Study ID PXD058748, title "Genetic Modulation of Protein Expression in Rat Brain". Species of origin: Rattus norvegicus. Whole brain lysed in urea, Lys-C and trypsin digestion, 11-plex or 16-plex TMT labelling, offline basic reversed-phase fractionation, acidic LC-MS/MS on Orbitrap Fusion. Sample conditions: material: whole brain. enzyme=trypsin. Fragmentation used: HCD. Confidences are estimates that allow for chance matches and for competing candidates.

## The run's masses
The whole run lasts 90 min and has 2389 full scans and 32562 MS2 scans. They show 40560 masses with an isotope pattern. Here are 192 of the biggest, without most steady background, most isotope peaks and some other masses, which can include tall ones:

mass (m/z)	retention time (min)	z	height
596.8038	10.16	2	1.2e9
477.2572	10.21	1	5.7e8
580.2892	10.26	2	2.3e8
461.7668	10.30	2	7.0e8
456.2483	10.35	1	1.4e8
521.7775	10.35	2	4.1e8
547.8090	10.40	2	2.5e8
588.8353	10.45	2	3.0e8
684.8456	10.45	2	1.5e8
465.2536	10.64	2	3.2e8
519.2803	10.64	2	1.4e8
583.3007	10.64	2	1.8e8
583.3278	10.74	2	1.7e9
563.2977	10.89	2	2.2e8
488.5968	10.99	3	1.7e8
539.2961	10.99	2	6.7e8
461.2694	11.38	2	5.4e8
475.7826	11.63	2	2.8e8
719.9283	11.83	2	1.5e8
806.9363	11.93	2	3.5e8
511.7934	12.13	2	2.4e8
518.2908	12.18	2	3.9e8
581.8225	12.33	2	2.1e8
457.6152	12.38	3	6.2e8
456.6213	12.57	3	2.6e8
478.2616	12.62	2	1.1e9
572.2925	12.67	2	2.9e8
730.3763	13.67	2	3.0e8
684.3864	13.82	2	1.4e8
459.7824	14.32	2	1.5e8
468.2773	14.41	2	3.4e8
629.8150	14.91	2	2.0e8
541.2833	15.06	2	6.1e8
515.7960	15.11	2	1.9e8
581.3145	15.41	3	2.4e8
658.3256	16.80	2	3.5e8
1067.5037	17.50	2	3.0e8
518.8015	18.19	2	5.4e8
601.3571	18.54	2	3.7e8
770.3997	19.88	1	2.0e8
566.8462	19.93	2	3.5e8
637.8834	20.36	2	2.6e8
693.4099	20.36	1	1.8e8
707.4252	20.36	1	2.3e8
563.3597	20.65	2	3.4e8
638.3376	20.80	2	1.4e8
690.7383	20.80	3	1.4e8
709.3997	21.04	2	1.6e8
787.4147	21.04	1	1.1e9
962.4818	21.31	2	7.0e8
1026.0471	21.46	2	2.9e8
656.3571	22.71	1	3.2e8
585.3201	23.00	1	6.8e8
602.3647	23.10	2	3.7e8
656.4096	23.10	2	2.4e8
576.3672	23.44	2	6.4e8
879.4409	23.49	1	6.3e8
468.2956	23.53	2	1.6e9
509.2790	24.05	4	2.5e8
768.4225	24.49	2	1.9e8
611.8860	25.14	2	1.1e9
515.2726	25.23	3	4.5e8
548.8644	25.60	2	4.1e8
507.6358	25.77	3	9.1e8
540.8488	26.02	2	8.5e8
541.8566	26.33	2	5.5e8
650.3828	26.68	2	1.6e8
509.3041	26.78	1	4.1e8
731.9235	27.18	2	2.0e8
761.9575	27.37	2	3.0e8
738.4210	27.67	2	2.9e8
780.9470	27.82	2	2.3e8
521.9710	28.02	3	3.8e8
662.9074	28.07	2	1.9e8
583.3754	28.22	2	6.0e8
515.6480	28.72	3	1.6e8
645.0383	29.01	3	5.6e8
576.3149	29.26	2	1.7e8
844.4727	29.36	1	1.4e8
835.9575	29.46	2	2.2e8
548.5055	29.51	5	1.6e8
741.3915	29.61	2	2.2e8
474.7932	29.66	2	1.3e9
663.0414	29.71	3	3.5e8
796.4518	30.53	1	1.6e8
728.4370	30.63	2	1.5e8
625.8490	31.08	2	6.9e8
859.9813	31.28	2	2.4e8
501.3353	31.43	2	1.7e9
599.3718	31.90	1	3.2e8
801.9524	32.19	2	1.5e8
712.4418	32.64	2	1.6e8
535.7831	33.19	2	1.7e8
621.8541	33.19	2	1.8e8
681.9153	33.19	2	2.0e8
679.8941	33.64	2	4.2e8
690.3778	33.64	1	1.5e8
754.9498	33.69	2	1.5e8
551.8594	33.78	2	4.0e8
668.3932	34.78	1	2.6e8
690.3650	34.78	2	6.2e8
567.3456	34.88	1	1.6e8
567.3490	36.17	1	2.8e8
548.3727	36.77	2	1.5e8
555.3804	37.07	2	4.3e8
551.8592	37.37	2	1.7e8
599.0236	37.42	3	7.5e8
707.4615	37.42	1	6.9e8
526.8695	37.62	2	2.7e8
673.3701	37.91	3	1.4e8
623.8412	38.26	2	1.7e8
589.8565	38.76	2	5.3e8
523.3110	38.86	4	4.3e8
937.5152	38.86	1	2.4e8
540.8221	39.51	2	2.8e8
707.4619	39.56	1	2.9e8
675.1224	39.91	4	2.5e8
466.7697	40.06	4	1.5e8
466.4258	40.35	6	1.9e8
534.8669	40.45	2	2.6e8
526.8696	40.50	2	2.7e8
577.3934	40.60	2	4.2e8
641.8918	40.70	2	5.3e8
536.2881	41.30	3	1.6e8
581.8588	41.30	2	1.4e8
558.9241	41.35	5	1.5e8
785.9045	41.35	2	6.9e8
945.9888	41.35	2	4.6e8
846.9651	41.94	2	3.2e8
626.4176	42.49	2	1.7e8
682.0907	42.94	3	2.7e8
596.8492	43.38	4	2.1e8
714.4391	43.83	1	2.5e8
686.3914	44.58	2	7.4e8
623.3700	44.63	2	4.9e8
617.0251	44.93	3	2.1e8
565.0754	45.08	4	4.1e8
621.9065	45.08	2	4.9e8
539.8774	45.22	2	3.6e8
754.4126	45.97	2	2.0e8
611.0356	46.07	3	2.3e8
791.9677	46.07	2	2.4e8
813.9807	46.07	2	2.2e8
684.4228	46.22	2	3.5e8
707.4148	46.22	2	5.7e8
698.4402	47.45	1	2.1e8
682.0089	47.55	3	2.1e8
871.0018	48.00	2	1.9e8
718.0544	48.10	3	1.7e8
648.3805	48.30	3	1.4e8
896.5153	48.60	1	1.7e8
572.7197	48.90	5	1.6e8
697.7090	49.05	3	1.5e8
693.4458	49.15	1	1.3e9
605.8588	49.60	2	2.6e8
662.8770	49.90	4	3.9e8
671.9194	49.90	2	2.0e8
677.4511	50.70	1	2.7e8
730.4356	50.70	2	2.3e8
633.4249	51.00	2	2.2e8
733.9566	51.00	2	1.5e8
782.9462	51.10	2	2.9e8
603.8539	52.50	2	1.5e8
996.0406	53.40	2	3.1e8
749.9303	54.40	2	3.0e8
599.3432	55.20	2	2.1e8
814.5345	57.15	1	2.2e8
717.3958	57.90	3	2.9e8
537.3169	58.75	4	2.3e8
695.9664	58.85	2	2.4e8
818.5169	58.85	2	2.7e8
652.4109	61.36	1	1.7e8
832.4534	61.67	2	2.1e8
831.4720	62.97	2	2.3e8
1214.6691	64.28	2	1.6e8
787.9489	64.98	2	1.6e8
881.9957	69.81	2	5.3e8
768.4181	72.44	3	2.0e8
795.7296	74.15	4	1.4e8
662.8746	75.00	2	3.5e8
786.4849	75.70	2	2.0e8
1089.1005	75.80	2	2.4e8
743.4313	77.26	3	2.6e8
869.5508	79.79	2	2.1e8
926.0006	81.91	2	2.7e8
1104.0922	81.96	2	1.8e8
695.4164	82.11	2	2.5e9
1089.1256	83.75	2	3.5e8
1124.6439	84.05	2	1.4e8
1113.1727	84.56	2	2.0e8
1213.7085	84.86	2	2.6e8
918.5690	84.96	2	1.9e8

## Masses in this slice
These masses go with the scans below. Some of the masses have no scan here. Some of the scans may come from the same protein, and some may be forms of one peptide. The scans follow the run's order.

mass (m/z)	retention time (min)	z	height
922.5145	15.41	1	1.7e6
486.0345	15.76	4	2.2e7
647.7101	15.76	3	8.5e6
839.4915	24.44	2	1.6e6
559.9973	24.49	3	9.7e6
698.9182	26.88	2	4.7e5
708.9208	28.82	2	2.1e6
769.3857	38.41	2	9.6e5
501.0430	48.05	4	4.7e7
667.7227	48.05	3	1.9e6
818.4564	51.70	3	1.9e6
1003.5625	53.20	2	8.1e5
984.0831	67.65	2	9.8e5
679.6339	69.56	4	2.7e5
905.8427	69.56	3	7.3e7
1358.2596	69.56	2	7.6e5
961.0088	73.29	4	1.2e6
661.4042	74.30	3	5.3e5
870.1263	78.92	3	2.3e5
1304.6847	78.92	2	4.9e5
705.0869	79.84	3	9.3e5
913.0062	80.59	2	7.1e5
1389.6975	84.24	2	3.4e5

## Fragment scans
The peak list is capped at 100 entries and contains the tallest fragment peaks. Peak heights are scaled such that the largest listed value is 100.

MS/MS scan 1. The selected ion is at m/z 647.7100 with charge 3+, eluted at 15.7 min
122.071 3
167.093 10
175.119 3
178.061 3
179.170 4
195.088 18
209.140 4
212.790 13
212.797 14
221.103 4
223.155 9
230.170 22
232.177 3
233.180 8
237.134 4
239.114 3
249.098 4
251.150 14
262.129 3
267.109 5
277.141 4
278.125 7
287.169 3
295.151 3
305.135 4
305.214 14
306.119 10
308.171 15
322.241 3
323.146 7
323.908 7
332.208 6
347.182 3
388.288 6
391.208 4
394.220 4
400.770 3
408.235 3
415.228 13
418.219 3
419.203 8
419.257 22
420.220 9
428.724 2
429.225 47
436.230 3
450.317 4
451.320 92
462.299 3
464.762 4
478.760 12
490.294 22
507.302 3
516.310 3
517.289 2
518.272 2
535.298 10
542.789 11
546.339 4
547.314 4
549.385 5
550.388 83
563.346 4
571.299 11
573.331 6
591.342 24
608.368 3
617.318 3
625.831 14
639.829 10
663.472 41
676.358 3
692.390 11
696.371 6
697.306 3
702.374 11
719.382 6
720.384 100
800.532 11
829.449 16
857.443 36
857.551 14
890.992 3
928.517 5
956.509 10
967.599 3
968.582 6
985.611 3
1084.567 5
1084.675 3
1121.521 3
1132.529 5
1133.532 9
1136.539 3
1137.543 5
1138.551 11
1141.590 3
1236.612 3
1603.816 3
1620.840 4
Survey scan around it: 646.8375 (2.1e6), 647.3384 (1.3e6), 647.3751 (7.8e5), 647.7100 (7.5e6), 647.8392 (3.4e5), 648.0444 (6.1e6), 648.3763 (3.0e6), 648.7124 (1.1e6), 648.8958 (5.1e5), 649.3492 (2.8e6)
Leading candidate: [TMTpro]-NATEHVQGHLVK[TMTpro]
Assignment confidence: 99%
Alternatives: none in contention
Source protein: Beta-adrenergic receptor kinase 1 (Grk2, P26817)
Assigned peaks: 167.093 (int(GH-CO)) | 195.088 (int(GH)) | 209.140 (int(HV-CO)) | 223.155 (int(HL-CO)) | 237.134 (int(HV)) | 239.114 (int(EH-CO)) | 249.098 (int(EH-H2O)) | 251.150 (int(HL)) | 267.109 (int(EH)) | 305.214 (cleaved tag) | 308.171 (int(GHL)) | 323.146 (int(QGH)) | 400.770 (y4^2) | 419.257 (b1) | 420.220 (b5-H2O^2) | 429.225 (b5^2) | 436.230 (int(QGHL)) | 451.320 (y1) | 462.299 (a2) | 478.760 (b6^2) | 490.294 (b2) | 542.789 (b7^2) | 550.388 (y2) | 563.346 (a3) | 571.299 (b8^2) | 573.331 (b3-H2O) | 591.342 (b3) | 639.829 (b9^2) | 663.472 (y3) | 692.390 (a4) | 696.371 (b10^2) | 702.374 (b4-H2O) | 720.384 (b4) | 800.532 (y4) | 829.449 (a5) | 857.443 (b5) | 857.551 (y5) | 928.517 (a6) | 956.509 (b6) | 968.582 (y6-NH3) | 985.611 (y6) | 1084.567 (b7) | 1084.675 (y7) | 1141.590 (b8)

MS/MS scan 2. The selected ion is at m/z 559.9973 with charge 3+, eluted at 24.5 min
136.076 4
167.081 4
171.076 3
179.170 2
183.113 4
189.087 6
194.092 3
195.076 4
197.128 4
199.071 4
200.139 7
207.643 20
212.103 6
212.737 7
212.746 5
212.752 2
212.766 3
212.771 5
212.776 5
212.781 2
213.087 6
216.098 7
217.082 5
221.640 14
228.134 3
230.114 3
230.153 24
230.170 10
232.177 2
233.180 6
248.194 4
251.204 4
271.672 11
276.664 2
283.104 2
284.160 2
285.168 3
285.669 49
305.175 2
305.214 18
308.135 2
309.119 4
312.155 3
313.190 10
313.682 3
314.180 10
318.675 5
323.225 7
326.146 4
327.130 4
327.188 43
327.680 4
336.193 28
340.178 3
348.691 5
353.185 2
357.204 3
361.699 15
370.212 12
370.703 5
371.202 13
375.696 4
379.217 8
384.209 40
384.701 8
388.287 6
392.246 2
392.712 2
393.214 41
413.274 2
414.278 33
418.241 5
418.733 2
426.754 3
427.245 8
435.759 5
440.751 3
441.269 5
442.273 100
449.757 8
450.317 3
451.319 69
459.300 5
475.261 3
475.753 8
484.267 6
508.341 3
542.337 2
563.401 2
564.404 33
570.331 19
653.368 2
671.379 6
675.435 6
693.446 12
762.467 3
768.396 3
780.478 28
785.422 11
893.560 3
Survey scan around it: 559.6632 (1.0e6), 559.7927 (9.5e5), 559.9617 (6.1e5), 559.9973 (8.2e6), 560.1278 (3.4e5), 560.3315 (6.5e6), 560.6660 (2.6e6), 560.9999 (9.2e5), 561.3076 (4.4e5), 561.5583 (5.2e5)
Leading candidate: [TMTpro]-HQTNISELK[TMTpro]
Assignment confidence: 99%
Alternatives: none in contention
Source protein: Erythrocyte membrane protein band 4.1-like 3 (Epb41l3, A0A8I6AUN0)
Assigned peaks: 189.087 (int(SE-CO)) | 199.071 (int(SE-H2O)) | 200.139 (int(NI-CO)) | 212.103 (int(QT-H2O)) | 216.098 (int(TN)) | 217.082 (int(SE)) | 221.640 (b1^2) | 228.134 (int(NI)) | 230.114 (int(QT)) | 276.664 (b2-H2O^2) | 285.669 (b2^2) | 305.214 (cleaved tag) | 327.188 (b3-H2O^2) | 327.680 (b3-NH3^2) | 336.193 (b3^2) | 384.209 (b4-H2O^2) | 384.701 (b4-NH3^2) | 393.214 (b4^2) | 414.278 (a1) | 440.751 (b5-H2O^2) | 442.273 (b1) | 449.757 (b5^2) | 451.319 (y1) | 484.267 (b6-H2O^2) | 542.337 (a2) | 564.404 (y2) | 570.331 (b2) | 653.368 (b3-H2O) | 671.379 (b3) | 675.435 (y3-H2O) | 693.446 (y3) | 762.467 (y4-H2O) | 768.396 (b4-NH3) | 780.478 (y4) | 785.422 (b4) | 893.560 (y5)

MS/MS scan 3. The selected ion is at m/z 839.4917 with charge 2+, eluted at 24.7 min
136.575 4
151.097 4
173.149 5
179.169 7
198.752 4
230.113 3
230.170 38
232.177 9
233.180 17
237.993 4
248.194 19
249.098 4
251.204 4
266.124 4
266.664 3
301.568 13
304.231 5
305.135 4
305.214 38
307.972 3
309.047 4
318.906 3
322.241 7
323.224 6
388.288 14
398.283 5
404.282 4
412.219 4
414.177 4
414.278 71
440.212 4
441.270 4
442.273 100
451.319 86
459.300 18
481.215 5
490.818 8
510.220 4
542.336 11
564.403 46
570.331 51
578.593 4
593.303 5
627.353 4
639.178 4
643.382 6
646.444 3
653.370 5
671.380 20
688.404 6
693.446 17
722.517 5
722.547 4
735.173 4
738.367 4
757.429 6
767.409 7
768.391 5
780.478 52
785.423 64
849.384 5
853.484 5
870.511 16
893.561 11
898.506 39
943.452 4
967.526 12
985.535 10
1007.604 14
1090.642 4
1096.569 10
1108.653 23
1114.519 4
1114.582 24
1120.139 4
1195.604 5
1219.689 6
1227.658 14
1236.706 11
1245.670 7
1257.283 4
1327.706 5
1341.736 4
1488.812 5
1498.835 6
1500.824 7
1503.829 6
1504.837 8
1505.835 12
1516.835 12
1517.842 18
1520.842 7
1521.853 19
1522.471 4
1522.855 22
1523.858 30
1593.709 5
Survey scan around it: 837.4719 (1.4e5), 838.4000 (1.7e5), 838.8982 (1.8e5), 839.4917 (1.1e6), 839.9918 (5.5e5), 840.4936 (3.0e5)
The same neutral mass as scan 2, at another charge and at about the same time. The peaks in common include that scan's b2, b3, b4, y1, y2, y3, y4 and y5.
Leading candidate: [TMTpro]-HQTNISELK[TMTpro]
Assignment confidence: 99%
Alternatives: none in contention
Source protein: Erythrocyte membrane protein band 4.1-like 3 (Epb41l3, A0A8I6AUN0)
Assigned peaks: 230.113 (int(QT)) | 305.214 (cleaved tag) | 414.278 (a1) | 442.273 (b1) | 451.319 (y1) | 542.336 (a2) | 564.403 (y2) | 570.331 (b2) | 643.382 (a3) | 653.370 (b3-H2O) | 671.380 (b3) | 693.446 (y3) | 757.429 (a4) | 767.409 (b4-H2O) | 768.391 (b4-NH3) | 780.478 (y4) | 785.423 (b4) | 870.511 (a5) | 893.561 (y5) | 898.506 (b5) | 967.526 (b6-H2O) | 985.535 (b6) | 1007.604 (y6) | 1090.642 (y7-H2O) | 1096.569 (b7-H2O) | 1108.653 (y7) | 1114.582 (b7) | 1219.689 (y8-NH3) | 1227.658 (b8) | 1236.706 (y8)

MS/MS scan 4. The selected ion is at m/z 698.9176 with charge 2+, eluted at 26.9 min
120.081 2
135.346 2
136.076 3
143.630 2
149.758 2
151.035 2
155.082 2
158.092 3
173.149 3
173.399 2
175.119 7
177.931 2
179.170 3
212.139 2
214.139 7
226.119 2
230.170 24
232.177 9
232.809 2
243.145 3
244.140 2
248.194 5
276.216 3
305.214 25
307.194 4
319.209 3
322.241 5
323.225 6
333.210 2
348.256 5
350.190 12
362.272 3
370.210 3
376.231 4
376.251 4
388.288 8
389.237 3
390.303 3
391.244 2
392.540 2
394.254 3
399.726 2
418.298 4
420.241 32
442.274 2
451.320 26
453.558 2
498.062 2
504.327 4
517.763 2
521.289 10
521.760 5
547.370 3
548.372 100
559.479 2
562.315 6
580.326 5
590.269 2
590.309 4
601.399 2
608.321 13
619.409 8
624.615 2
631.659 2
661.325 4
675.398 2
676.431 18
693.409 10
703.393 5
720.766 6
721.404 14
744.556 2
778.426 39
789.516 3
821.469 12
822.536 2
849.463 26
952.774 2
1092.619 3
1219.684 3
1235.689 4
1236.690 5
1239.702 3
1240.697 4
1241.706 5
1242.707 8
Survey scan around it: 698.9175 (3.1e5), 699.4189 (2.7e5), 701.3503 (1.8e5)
Leading candidate: [TMTpro]-DTSLGAPK[TMTpro]
Assignment confidence: 99%
Alternatives: none in contention
Source protein: GATOR1 complex protein DEPDC5 (Depdc5, A0A8I5YBC5)
Assigned peaks: 226.119 (int(GAP)) | 305.214 (cleaved tag) | 420.241 (b1) | 451.320 (y1) | 521.289 (b2) | 548.372 (y2) | 580.326 (a3) | 590.309 (b3-H2O) | 601.399 (y3-H2O) | 608.321 (b3) | 619.409 (y3) | 676.431 (y4) | 693.409 (a4) | 703.393 (b4-H2O) | 721.404 (b4) | 778.426 (b5) | 789.516 (y5) | 821.469 (a6) | 849.463 (b6)

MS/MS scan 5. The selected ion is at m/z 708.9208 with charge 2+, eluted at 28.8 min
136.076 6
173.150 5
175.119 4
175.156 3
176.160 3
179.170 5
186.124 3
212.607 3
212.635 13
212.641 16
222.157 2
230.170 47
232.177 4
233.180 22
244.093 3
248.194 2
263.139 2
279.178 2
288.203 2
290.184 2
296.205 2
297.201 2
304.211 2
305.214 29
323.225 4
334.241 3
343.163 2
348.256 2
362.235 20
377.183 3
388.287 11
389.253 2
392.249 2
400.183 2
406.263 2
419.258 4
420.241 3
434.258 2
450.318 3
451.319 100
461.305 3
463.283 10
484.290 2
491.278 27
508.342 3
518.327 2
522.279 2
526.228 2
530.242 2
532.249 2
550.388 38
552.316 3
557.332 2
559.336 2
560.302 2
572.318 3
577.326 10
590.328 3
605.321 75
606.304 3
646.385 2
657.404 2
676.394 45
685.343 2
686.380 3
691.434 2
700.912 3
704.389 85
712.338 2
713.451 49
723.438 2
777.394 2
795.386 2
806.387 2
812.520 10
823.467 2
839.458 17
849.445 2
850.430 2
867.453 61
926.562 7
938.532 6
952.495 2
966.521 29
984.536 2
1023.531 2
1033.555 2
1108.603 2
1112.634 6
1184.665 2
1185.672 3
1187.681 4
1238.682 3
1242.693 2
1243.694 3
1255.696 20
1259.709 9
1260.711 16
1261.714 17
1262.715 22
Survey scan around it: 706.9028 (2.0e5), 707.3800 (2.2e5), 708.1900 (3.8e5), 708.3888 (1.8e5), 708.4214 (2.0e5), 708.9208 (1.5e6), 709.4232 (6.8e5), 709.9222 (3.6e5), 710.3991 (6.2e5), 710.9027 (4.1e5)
Leading candidate: [TMTpro]-GENVYVK[TMTpro]
Assignment confidence: 95%
Alternatives: none in contention
Source protein: Erythrocyte membrane protein band 4.1-like 3 (Epb41l3, A0A8I6AUN0)
Assigned peaks: 136.076 (imm(Y)) | 244.093 (int(EN)) | 263.139 (int(VY)) | 305.214 (cleaved tag) | 334.241 (a1) | 343.163 (int(ENV)) | 362.235 (b1) | 377.183 (int(NVY)) | 451.319 (y1) | 463.283 (a2) | 491.278 (b2) | 550.388 (y2) | 577.326 (a3) | 605.321 (b3) | 676.394 (a4) | 686.380 (b4-H2O) | 704.389 (b4) | 713.451 (y3) | 812.520 (y4) | 839.458 (a5) | 849.445 (b5-H2O) | 850.430 (b5-NH3) | 867.453 (b5) | 926.562 (y5) | 938.532 (a6) | 966.521 (b6)

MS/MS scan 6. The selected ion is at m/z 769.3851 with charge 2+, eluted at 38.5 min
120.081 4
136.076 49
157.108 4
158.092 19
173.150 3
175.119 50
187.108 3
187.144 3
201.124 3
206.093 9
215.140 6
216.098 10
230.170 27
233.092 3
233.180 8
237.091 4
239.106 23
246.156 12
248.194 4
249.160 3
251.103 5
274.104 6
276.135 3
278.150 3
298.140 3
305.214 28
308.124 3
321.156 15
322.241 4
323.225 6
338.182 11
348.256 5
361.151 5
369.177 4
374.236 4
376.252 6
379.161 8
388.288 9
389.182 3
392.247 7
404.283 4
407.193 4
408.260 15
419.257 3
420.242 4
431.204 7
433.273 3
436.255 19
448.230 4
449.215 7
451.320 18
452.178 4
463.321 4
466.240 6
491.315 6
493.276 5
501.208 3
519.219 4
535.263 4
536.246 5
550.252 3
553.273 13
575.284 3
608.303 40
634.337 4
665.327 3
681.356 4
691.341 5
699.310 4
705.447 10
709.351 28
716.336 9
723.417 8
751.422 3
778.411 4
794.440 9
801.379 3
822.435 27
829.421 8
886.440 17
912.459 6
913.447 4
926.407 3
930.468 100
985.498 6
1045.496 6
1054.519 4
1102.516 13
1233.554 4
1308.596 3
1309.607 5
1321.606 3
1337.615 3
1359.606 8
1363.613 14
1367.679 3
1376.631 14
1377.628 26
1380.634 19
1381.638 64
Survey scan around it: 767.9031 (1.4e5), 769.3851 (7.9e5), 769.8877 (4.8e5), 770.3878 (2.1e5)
Leading candidate: [TMTpro]-MGDTLYSQYR
Assignment confidence: 99%
Alternatives: none in contention
Source protein: Embigin (Emb, O88775)
Assigned peaks: 136.076 (imm(Y)) | 157.108 (y1-H2O) | 158.092 (y1-NH3) | 175.119 (y1) | 187.144 (int(TL-CO)) | 215.140 (int(TL)) | 216.098 (int(SQ)) | 233.092 (int(YS-H2O)) | 251.103 (int(YS)) | 274.104 (int(GDT)) | 305.214 (cleaved tag) | 321.156 (y2-NH3) | 338.182 (y2) | 361.151 (int(YSQ-H2O)) | 379.161 (int(YSQ)) | 408.260 (a1) | 436.255 (b1) | 448.230 (y3-H2O) | 449.215 (y3-NH3) | 466.240 (y3) | 493.276 (b2) | 535.263 (y4-H2O) | 536.246 (y4-NH3) | 553.273 (y4) | 608.303 (b3) | 681.356 (a4) | 691.341 (b4-H2O) | 699.310 (y5-NH3) | 709.351 (b4) | 716.336 (y5) | 794.440 (a5) | 822.435 (b5) | 829.421 (y6) | 912.459 (y7-H2O) | 913.447 (y7-NH3) | 930.468 (y7) | 985.498 (b6) | 1045.496 (y8) | 1054.519 (b7-H2O) | 1102.516 (y9)

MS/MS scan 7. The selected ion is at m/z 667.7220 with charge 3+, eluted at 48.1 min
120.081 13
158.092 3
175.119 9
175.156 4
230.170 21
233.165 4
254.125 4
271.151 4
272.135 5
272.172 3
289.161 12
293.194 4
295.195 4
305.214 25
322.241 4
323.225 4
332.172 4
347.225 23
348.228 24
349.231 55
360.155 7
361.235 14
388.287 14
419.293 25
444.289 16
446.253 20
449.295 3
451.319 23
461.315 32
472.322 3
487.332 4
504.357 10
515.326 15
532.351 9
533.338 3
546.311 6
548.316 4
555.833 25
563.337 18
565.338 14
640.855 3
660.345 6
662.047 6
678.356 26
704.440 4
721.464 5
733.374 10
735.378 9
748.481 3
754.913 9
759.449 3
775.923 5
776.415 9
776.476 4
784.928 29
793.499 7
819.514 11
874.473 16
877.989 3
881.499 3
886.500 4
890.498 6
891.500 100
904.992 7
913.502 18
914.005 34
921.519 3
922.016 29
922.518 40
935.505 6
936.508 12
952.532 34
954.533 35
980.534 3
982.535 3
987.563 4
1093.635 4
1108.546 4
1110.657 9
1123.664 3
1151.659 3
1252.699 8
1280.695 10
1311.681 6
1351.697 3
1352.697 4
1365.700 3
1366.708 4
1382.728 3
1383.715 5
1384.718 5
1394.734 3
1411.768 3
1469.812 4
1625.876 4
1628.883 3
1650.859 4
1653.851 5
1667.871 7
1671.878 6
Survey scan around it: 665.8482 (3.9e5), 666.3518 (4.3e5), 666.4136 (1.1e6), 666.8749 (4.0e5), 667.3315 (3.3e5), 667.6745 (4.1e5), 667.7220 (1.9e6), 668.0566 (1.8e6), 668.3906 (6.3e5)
Leading candidate: [TMTpro]-RAPFDLFENRK[TMTpro]
Assignment confidence: 99%
Alternatives: none in contention
Source protein: Heat shock protein HSP 90-alpha (Hsp90aa1, P82995)
Assigned peaks: 120.081 (imm(F)) | 305.214 (cleaved tag) | 360.155 (int(PFD)) | 361.235 (y3^2) | 446.253 (b5^2) | 451.319 (y1) | 461.315 (b1) | 504.357 (a2) | 515.326 (b2-NH3) | 532.351 (b2) | 555.833 (y6^2) | 640.855 (b8^2) | 662.047 (parent-NH3^3) | 704.440 (y3-NH3) | 721.464 (y3) | 748.481 (a4) | 759.449 (b4-NH3) | 775.923 (b10^2) | 776.476 (b4) | 874.473 (b5-NH3) | 891.500 (b5) | 987.563 (b6-NH3) | 1093.635 (y6-NH3) | 1110.657 (y6) | 1123.664 (a7) | 1151.659 (b7) | 1252.699 (a8) | 1280.695 (b8) | 1394.734 (b9) | 1469.812 (y9)

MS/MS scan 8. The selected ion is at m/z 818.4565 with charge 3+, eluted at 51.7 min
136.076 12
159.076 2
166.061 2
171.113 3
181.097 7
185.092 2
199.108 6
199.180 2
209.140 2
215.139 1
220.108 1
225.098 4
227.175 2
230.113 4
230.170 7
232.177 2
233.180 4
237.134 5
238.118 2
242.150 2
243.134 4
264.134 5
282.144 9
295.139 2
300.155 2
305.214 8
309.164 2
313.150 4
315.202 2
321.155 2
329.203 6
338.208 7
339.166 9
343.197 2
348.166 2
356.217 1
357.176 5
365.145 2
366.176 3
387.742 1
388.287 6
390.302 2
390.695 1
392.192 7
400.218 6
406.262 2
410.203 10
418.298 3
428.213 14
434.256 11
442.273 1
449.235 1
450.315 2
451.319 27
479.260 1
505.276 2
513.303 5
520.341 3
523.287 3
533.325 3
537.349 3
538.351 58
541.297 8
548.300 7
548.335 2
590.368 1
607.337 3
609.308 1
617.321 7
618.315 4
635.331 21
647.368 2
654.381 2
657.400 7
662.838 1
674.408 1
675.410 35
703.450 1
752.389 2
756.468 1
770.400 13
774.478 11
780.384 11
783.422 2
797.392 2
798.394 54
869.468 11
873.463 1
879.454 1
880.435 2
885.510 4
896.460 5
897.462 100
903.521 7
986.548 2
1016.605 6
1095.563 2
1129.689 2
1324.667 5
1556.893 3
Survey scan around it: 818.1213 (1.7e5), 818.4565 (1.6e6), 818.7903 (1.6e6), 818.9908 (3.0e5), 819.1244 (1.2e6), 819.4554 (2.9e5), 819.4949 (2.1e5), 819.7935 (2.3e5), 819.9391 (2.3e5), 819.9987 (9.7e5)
Leading candidate: [TMTpro]-ENSYVPTTGAIIEVHSK[TMTpro]
Assignment confidence: 99%
Alternatives: none in contention
Source protein: Seipin (Bscl2, Q5FVJ6)
Assigned peaks: 136.076 (imm(Y)) | 159.076 (int(TG)) | 171.113 (int(PT-CO)) | 181.097 (int(PT-H2O)) | 199.108 (int(PT)) | 199.180 (int(II-CO)) | 209.140 (int(VH-CO)) | 215.139 (int(IE-CO)) | 225.098 (int(HS)) | 227.175 (int(II)) | 230.113 (int(TGA)) | 237.134 (int(VH)) | 242.150 (int(GAI)) | 243.134 (int(IE)) | 282.144 (int(PTT-H2O)) | 300.155 (int(PTT)) | 305.214 (cleaved tag) | 329.203 (y3-H2O^2) | 338.208 (y3^2) | 343.197 (int(TGAI)) | 348.166 (int(EVH-H2O)) | 356.217 (int(IIE)) | 357.176 (int(PTTG)) | 365.145 (int(NSY)) | 366.176 (int(EVH)) | 387.742 (y4^2) | 406.262 (a1) | 428.213 (int(PTTGA)) | 434.256 (b1) | 451.319 (y1) | 479.260 (int(IEVH)) | 520.341 (y2-H2O) | 538.351 (y2) | 541.297 (int(PTTGAI)) | 548.300 (b2) | 607.337 (a3) | 617.321 (b3-H2O) | 635.331 (b3) | 657.400 (y3-H2O) | 675.410 (y3) | 756.468 (y4-H2O) | 770.400 (a4) | 774.478 (y4) | 780.384 (b4-H2O) | 798.394 (b4) | 869.468 (a5) | 879.454 (b5-H2O) | 880.435 (b5-NH3) | 885.510 (y5-H2O) | 897.462 (b5) | 903.521 (y5) | 1016.605 (y6) | 1095.563 (b7) | 1129.689 (y7) | 1324.667 (b10) | 1556.893 (y12)

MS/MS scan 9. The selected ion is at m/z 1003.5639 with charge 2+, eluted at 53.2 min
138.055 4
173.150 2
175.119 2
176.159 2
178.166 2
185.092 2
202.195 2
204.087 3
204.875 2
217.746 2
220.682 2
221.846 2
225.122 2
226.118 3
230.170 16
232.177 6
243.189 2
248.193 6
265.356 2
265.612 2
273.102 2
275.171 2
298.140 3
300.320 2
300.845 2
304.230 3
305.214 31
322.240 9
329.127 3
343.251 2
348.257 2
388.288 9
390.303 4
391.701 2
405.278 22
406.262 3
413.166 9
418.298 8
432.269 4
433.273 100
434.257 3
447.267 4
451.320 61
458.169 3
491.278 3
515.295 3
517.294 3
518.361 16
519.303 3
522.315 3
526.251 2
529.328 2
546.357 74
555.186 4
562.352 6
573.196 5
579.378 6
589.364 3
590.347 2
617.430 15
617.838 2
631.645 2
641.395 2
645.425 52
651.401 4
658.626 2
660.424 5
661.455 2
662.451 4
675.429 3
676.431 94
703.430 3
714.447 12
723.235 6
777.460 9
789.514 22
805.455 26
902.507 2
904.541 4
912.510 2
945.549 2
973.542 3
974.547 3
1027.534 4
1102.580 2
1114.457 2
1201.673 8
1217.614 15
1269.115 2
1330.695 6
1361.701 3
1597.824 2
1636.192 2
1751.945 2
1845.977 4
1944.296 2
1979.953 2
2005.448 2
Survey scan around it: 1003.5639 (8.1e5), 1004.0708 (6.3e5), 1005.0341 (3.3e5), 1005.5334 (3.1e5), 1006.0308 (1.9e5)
Leading candidate: [TMTpro]-QLVC[Carbamidomethyl]PAEDLPQK[TMTpro]
Assignment confidence: 99%
Alternatives: none in contention
Source protein: Sodium- and chloride-dependent GABA transporter 2 (Slc6a13, P31646)
Assigned peaks: 226.118 (int(PQ)) | 298.140 (int(PAE)) | 305.214 (cleaved tag) | 329.127 (int(C[Carbamidomethyl]PA)) | 405.278 (a1) | 413.166 (int(PAED)) | 433.273 (b1) | 451.320 (y1) | 458.169 (int(C[Carbamidomethyl]PAE)) | 517.294 (y6^2) | 518.361 (a2) | 526.251 (int(PAEDL)) | 529.328 (b2-NH3) | 546.357 (b2) | 562.352 (y2-NH3) | 579.378 (y2) | 617.430 (a3) | 645.425 (b3) | 676.431 (y3) | 777.460 (a4) | 789.514 (y4) | 805.455 (b4) | 902.507 (b5) | 904.541 (y5) | 945.549 (a6) | 973.542 (b6) | 974.547 (b6 13C) | 1102.580 (b7) | 1201.673 (y8) | 1217.614 (b8) | 1330.695 (b9) | 1361.701 (y9)

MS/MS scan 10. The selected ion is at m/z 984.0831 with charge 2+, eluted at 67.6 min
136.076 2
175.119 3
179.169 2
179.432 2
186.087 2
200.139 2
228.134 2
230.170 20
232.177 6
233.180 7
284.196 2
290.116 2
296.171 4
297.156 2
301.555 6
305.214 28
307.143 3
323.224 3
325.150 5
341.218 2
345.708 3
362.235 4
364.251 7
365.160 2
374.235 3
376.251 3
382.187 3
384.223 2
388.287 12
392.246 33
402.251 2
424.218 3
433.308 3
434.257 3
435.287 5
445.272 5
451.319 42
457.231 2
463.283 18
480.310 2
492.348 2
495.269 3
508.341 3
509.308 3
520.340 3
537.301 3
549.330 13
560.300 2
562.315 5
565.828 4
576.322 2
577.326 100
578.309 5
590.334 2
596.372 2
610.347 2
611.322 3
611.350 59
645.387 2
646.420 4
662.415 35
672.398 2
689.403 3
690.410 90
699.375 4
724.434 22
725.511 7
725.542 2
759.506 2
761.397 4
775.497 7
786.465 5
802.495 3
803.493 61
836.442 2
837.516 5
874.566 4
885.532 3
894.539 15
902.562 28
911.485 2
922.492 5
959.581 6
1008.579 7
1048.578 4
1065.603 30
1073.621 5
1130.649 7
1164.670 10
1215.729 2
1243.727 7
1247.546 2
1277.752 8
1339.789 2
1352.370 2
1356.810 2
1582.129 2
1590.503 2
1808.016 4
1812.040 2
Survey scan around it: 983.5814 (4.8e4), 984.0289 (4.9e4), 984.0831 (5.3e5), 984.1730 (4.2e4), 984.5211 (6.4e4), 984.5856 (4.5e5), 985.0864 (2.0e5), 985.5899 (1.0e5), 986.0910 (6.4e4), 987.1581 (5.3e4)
Leading candidate: [TMTpro]-SANILVGNGLIC[Carbamidomethyl]K[TMTpro]
Assignment confidence: 99%
Alternatives: none in contention
Source protein: Tyrosine-protein kinase Fyn (Fyn, Q62844)
Assigned peaks: 186.087 (int(AN)) | 200.139 (int(NI-CO)) | 228.134 (int(NI)) | 284.196 (int(GLI)) | 305.214 (cleaved tag) | 341.218 (int(NIL)) | 364.251 (a1) | 384.223 (int(LVGN)) | 392.246 (b1) | 433.308 (y1-H2O) | 435.287 (a2) | 445.272 (b2-H2O) | 451.319 (y1) | 463.283 (b2) | 549.330 (a3) | 560.300 (b3-NH3) | 577.326 (b3) | 611.350 (y2) | 662.415 (a4) | 672.398 (b4-H2O) | 690.410 (b4) | 724.434 (y3) | 775.497 (a5) | 786.465 (b5-NH3) | 803.493 (b5) | 837.516 (y4) | 874.566 (a6) | 885.532 (b6-NH3) | 894.539 (y5) | 902.562 (b6) | 959.581 (b7) | 1008.579 (y6) | 1048.578 (y7-NH3) | 1065.603 (y7) | 1073.621 (b8) | 1130.649 (b9) | 1164.670 (y8) | 1215.729 (a10) | 1243.727 (b10) | 1277.752 (y9) | 1339.789 (b11-NH3) | 1356.810 (b11)

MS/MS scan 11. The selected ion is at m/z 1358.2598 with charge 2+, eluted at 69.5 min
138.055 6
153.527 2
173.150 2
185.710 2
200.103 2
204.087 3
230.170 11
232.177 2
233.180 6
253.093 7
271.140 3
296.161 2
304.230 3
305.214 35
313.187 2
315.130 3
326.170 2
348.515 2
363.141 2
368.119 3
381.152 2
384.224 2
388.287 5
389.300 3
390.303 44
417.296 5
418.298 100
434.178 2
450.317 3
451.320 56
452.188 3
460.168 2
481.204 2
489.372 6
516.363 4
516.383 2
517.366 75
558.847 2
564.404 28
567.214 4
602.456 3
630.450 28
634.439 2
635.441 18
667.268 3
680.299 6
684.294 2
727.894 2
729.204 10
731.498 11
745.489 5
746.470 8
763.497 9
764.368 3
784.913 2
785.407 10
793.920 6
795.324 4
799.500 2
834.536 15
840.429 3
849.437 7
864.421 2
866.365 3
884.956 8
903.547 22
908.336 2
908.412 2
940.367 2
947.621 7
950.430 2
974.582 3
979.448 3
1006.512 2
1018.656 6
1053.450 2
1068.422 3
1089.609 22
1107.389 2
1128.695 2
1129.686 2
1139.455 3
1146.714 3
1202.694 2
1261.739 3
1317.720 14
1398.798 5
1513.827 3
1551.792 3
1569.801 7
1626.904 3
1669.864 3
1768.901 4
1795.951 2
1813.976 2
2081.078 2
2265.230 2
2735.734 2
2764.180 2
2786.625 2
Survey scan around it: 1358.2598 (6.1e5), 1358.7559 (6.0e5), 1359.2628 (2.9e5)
Leading candidate: [TMTpro]-IVITGDADIDHDQALAQAIK[TMTpro]
Assignment confidence: 99%
Alternatives: none in contention
Source protein: Erythrocyte membrane protein band 4.1-like 3 (Epb41l3, A0A8I6AUN0)
Assigned peaks: 200.103 (int(QA)) | 253.093 (int(DH)) | 271.140 (int(AQA)) | 305.214 (cleaved tag) | 313.187 (int(QAL)) | 315.130 (int(DQA)) | 368.119 (int(DHD)) | 381.152 (int(HDQ)) | 384.224 (int(QALA)) | 390.303 (a1) | 418.298 (b1) | 451.320 (y1) | 452.188 (int(HDQA)) | 481.204 (int(DIDH)) | 489.372 (a2) | 517.366 (b2) | 564.404 (y2) | 602.456 (a3) | 630.450 (b3) | 635.441 (y3) | 727.894 (b11^2) | 731.498 (b4) | 745.489 (y4-H2O) | 746.470 (y4-NH3) | 763.497 (y4) | 785.407 (b12^2) | 834.536 (y5) | 840.429 (b13-H2O^2) | 849.437 (b13^2) | 884.956 (b14^2) | 903.547 (b6) | 947.621 (y6) | 974.582 (b7) | 1018.656 (y7) | 1089.609 (b8) | 1129.686 (y8-NH3) | 1146.714 (y8) | 1202.694 (b9) | 1261.739 (y9) | 1317.720 (b10) | 1398.798 (y10) | 1513.827 (y11) | 1551.792 (b12-H2O) | 1569.801 (b12) | 1626.904 (y12) | 1768.901 (b14) | 1795.951 (y14-NH3) | 2081.078 (b17)

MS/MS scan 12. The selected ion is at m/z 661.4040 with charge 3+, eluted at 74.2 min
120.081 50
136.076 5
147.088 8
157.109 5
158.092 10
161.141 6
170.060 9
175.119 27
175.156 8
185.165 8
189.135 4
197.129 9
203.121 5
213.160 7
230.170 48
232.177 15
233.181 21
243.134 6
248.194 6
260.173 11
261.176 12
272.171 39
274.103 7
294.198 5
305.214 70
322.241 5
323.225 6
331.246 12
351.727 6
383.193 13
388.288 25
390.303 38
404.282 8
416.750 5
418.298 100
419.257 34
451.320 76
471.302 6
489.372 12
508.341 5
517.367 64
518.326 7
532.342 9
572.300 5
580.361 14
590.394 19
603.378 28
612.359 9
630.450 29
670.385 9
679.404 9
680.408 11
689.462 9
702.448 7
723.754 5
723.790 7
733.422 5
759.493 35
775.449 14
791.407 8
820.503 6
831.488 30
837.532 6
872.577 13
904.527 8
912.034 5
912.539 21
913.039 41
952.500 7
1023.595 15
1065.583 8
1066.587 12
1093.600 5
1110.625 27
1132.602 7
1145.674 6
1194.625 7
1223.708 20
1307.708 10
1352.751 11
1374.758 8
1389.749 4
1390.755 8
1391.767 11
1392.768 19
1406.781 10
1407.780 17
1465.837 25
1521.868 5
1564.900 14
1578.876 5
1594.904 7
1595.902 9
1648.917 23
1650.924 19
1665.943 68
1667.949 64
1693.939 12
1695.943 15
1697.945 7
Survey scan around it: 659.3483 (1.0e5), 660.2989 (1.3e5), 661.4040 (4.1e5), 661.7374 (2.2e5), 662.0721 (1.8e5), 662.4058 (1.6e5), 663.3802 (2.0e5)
Leading candidate: [TMTpro]-LVLELSGEMVRK[TMTpro]
Assignment confidence: 99%
Alternatives: none in contention
Source protein: NADH dehydrogenase [ubiquinone] iron-sulfur protein 2, mitochondrial (Ndufs2, Q641Y2)
Assigned peaks: 274.103 (int(SGE)) | 305.214 (cleaved tag) | 390.303 (a1) | 418.298 (b1) | 451.320 (y1) | 489.372 (a2) | 517.367 (b2) | 590.394 (y2-NH3) | 612.359 (y8^2) | 630.450 (b3) | 689.462 (y3-NH3) | 733.422 (y10^2) | 759.493 (b4) | 820.503 (y4-NH3) | 837.532 (y4) | 872.577 (b5) | 1023.595 (y6) | 1093.600 (y7-NH3) | 1110.625 (y7) | 1145.674 (b8) | 1223.708 (y8) | 1352.751 (y9) | 1465.837 (y10) | 1564.900 (y11)

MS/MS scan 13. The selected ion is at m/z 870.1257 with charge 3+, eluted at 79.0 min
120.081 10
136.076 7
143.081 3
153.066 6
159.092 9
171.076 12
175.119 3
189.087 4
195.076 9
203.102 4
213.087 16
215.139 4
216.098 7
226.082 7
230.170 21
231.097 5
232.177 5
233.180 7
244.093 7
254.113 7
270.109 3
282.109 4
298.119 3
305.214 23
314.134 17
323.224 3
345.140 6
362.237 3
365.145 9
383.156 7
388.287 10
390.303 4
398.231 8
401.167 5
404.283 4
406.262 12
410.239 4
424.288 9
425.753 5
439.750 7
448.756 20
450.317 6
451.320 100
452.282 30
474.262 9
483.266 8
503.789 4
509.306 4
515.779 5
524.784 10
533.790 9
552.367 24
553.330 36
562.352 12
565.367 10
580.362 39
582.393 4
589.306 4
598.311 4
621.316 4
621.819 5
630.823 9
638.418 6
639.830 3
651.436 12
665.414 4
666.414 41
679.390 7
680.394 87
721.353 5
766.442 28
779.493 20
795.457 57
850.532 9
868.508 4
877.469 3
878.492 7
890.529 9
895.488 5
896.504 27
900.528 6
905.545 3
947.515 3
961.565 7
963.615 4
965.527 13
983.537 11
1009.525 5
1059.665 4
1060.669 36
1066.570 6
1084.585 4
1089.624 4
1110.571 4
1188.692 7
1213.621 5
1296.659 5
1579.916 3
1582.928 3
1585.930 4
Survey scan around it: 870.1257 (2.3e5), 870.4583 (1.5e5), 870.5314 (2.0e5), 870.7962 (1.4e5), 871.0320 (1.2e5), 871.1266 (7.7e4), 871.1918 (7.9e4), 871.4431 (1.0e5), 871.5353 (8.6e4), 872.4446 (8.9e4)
Leading candidate: [TMTpro]-TFLETSTETALTNEWEK[TMTpro]
Assignment confidence: 99%
Alternatives: none in contention
Source protein: Erythrocyte membrane protein band 4.1-like 3 (Epb41l3, A0A8I6AUN0)
Assigned peaks: 120.081 (imm(F)) | 159.092 (imm(W)) | 305.214 (cleaved tag) | 345.140 (int(TNE)) | 406.262 (b1) | 451.320 (y1) | 553.330 (b2) | 562.352 (y2-H2O) | 580.362 (y2) | 638.418 (a3) | 666.414 (b3) | 766.442 (y3) | 795.457 (b4) | 868.508 (a5) | 877.469 (y4-H2O) | 878.492 (b5-H2O) | 895.488 (y4) | 896.504 (b5) | 965.527 (b6-H2O) | 983.537 (b6) | 1009.525 (y5) | 1066.570 (b7-H2O) | 1084.585 (b7) | 1110.571 (y6) | 1213.621 (b8) | 1296.659 (b9-H2O)

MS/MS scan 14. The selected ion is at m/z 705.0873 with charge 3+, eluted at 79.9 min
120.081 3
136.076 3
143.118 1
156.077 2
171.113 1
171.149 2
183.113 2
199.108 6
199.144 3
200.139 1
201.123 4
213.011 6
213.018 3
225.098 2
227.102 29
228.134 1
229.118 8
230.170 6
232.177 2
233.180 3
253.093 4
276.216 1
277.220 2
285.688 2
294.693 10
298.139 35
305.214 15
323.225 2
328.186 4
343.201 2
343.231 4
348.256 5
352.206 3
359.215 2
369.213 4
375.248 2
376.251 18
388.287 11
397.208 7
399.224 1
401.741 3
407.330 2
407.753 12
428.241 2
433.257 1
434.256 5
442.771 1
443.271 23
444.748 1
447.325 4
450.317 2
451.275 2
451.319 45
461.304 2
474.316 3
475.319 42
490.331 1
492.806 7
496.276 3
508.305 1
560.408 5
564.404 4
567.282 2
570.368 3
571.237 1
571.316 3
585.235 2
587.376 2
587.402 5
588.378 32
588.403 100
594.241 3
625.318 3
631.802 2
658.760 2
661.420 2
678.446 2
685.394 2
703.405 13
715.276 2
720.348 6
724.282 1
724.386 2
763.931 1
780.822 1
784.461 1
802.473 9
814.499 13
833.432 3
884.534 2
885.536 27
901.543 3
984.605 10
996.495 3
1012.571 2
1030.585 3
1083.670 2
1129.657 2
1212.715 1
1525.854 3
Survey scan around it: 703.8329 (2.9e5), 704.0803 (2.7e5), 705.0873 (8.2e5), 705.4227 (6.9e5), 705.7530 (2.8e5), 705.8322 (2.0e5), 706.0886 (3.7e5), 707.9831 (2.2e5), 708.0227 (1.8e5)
Leading candidate: [TMTpro]-AVIPEAVVEVVDHK[TMTpro]
Assignment confidence: 99%
Alternatives: none in contention
Source protein: Protein arginine N-methyltransferase 3 (Prmt3, O70467)
Assigned peaks: 143.118 (int(AV-CO)) | 171.113 (int(AV)) | 171.149 (int(VV-CO)) | 199.108 (int(PE-CO)) | 199.144 (int(VV)) | 201.123 (int(VE-CO)) | 225.098 (int(DH-CO)) | 227.102 (int(PE)) | 229.118 (int(VE)) | 253.093 (int(DH)) | 294.693 (y2^2) | 298.139 (int(PEA)) | 305.214 (cleaved tag) | 328.186 (int(VVE)) | 343.201 (y3-H2O^2) | 348.256 (a1) | 352.206 (y3^2) | 376.251 (b1) | 397.208 (int(PEAV)) | 399.224 (int(EAVV)) | 401.741 (y4^2) | 447.325 (a2) | 451.275 (y5^2) | 451.319 (y1) | 475.319 (b2) | 496.276 (int(PEAVV)) | 560.408 (a3) | 570.368 (y2-H2O) | 588.378 (y2) | 588.403 (b3) | 625.318 (int(PEAVVE)) | 685.394 (y3-H2O) | 703.405 (y3) | 784.461 (y4-H2O) | 802.473 (y4) | 814.499 (b5) | 885.536 (b6) | 901.543 (y5) | 984.605 (b7) | 1012.571 (y6-H2O) | 1030.585 (y6) | 1083.670 (b8) | 1129.657 (y7) | 1212.715 (b9)

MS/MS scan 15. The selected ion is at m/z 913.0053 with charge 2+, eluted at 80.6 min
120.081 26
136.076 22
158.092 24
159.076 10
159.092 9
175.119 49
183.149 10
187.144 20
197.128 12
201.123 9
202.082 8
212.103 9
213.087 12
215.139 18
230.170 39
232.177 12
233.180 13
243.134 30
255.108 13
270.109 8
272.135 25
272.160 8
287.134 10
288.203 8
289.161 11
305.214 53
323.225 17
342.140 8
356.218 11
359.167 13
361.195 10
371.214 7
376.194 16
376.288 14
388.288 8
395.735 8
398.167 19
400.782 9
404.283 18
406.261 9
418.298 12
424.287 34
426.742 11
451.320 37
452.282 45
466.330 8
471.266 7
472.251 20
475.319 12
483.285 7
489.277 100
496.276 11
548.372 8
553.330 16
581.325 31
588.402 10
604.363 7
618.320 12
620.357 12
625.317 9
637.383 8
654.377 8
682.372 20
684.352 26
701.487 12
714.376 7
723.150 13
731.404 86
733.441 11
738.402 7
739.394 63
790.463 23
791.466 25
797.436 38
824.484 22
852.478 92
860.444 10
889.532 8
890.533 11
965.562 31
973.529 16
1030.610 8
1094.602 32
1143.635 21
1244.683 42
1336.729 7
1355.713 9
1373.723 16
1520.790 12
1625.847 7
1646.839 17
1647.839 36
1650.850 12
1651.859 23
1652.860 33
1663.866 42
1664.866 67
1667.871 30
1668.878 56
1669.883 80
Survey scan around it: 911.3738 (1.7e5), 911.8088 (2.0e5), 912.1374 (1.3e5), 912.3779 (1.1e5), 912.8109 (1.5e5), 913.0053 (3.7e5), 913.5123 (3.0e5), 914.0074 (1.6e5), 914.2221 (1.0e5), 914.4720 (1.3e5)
Leading candidate: [TMTpro]-FETGLIELELSNR
Assignment confidence: 99%
Alternatives: none in contention
Source protein: Bridge-like lipid transfer protein family member 1 (Bltp1, F1LVK0)
Assigned peaks: 120.081 (imm(F)) | 158.092 (y1-NH3) | 159.076 (int(TG)) | 175.119 (y1) | 201.123 (int(LS)) | 202.082 (int(SN)) | 215.139 (int(IE-CO)) | 243.134 (int(IE)) | 272.135 (y2-NH3) | 272.160 (int(TGL)) | 289.161 (y2) | 305.214 (cleaved tag) | 356.218 (int(LIE)) | 359.167 (y3-NH3) | 376.194 (y3) | 424.287 (a1) | 452.282 (b1) | 471.266 (y4-H2O) | 472.251 (y4-NH3) | 489.277 (y4) | 553.330 (a2) | 581.325 (b2) | 618.320 (y5) | 654.377 (a3) | 682.372 (b3) | 714.376 (y6-NH3) | 731.404 (y6) | 739.394 (b4) | 824.484 (a5) | 852.478 (b5) | 860.444 (y7) | 965.562 (b6) | 973.529 (y8) | 1094.602 (b7) | 1143.635 (y10) | 1244.683 (y11) | 1336.729 (b9) | 1355.713 (y12-H2O) | 1373.723 (y12)

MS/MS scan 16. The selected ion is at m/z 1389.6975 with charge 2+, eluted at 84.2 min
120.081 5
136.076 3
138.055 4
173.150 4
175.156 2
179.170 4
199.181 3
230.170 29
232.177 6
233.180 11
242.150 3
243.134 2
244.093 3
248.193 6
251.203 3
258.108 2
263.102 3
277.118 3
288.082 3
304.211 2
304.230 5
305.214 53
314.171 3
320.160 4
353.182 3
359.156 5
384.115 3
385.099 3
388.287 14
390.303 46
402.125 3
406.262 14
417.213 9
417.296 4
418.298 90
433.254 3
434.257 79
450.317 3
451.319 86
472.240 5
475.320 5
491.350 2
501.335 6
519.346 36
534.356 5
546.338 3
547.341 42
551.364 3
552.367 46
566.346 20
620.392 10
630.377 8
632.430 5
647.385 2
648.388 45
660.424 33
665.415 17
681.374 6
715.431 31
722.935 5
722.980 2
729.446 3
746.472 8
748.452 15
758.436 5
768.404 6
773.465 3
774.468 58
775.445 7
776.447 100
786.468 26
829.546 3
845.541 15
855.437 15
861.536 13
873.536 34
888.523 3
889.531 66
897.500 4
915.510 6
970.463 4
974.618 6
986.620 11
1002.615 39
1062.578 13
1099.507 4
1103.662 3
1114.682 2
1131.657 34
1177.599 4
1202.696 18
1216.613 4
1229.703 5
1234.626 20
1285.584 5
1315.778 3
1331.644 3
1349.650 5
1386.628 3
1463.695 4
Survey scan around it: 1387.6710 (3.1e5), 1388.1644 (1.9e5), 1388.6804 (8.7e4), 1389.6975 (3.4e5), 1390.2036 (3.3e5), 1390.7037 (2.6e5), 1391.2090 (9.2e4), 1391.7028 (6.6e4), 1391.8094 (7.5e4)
Leading candidate: [TMTpro]-ELLNVIQDYTWEDSSDDK[TMTpro]
Assignment confidence: 99%
Alternatives: none in contention
Source protein: VPS35 endosomal protein-sorting factor-like (LOC361635, A6I8J3)
Assigned peaks: 136.076 (imm(Y)) | 305.214 (cleaved tag) | 406.262 (a1) | 434.257 (b1) | 451.319 (y1) | 519.346 (a2) | 547.341 (b2) | 566.346 (y2) | 632.430 (a3) | 660.424 (b3) | 681.374 (y3) | 746.472 (a4) | 768.404 (y4) | 774.468 (b4) | 845.541 (a5) | 855.437 (y5) | 873.536 (b5) | 970.463 (y6) | 986.620 (b6) | 1099.507 (y7) | 1114.682 (b7) | 1229.703 (b8) | 1285.584 (y8) | 1386.628 (y9)

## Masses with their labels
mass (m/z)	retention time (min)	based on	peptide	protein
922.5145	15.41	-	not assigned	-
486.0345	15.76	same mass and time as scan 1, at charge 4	[TMTpro]-NATEHVQGHLVK[TMTpro]	Grk2
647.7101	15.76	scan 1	[TMTpro]-NATEHVQGHLVK[TMTpro]	Grk2
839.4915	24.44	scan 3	[TMTpro]-HQTNISELK[TMTpro]	Epb41l3
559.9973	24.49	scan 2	[TMTpro]-HQTNISELK[TMTpro]	Epb41l3
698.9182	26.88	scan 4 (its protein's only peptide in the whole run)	[TMTpro]-DTSLGAPK[TMTpro]	Depdc5 (rests on one peptide)
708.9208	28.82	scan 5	[TMTpro]-GENVYVK[TMTpro]	Epb41l3
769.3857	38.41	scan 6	[TMTpro]-MGDTLYSQYR	Emb
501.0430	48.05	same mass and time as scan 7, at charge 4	[TMTpro]-RAPFDLFENRK[TMTpro]	Hsp90aa1
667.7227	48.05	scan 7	[TMTpro]-RAPFDLFENRK[TMTpro]	Hsp90aa1
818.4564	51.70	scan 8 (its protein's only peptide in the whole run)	[TMTpro]-ENSYVPTTGAIIEVHSK[TMTpro]	Bscl2 (rests on one peptide)
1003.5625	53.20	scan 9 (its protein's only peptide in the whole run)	[TMTpro]-QLVC[Carbamidomethyl]PAEDLPQK[TMTpro]	Slc6a13 (rests on one peptide)
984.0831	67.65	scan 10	[TMTpro]-SANILVGNGLIC[Carbamidomethyl]K[TMTpro]	Fyn
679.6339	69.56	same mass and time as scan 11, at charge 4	[TMTpro]-IVITGDADIDHDQALAQAIK[TMTpro]	Epb41l3
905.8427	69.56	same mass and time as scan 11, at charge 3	[TMTpro]-IVITGDADIDHDQALAQAIK[TMTpro]	Epb41l3
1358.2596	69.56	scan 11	[TMTpro]-IVITGDADIDHDQALAQAIK[TMTpro]	Epb41l3
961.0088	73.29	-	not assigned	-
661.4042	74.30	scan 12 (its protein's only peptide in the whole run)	[TMTpro]-LVLELSGEMVRK[TMTpro]	Ndufs2 (rests on one peptide)
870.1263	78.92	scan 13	[TMTpro]-TFLETSTETALTNEWEK[TMTpro]	Epb41l3
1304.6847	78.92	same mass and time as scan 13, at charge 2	[TMTpro]-TFLETSTETALTNEWEK[TMTpro]	Epb41l3
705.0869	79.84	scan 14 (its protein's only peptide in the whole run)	[TMTpro]-AVIPEAVVEVVDHK[TMTpro]	Prmt3 (rests on one peptide)
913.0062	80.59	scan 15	[TMTpro]-FETGLIELELSNR	Bltp1
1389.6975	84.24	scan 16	[TMTpro]-ELLNVIQDYTWEDSSDDK[TMTpro]	VPS35 endosomal protein-sorting factor-like (A6I8J3)

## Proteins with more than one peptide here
- Scans 2, 3, 5, 11 and 13: 4 peptides of Erythrocyte membrane protein band 4.1-like 3 (Epb41l3, A0A8I6AUN0). These scans cover residues 544-550, 569-577, 579-595 and 879-898 of its 927 residues.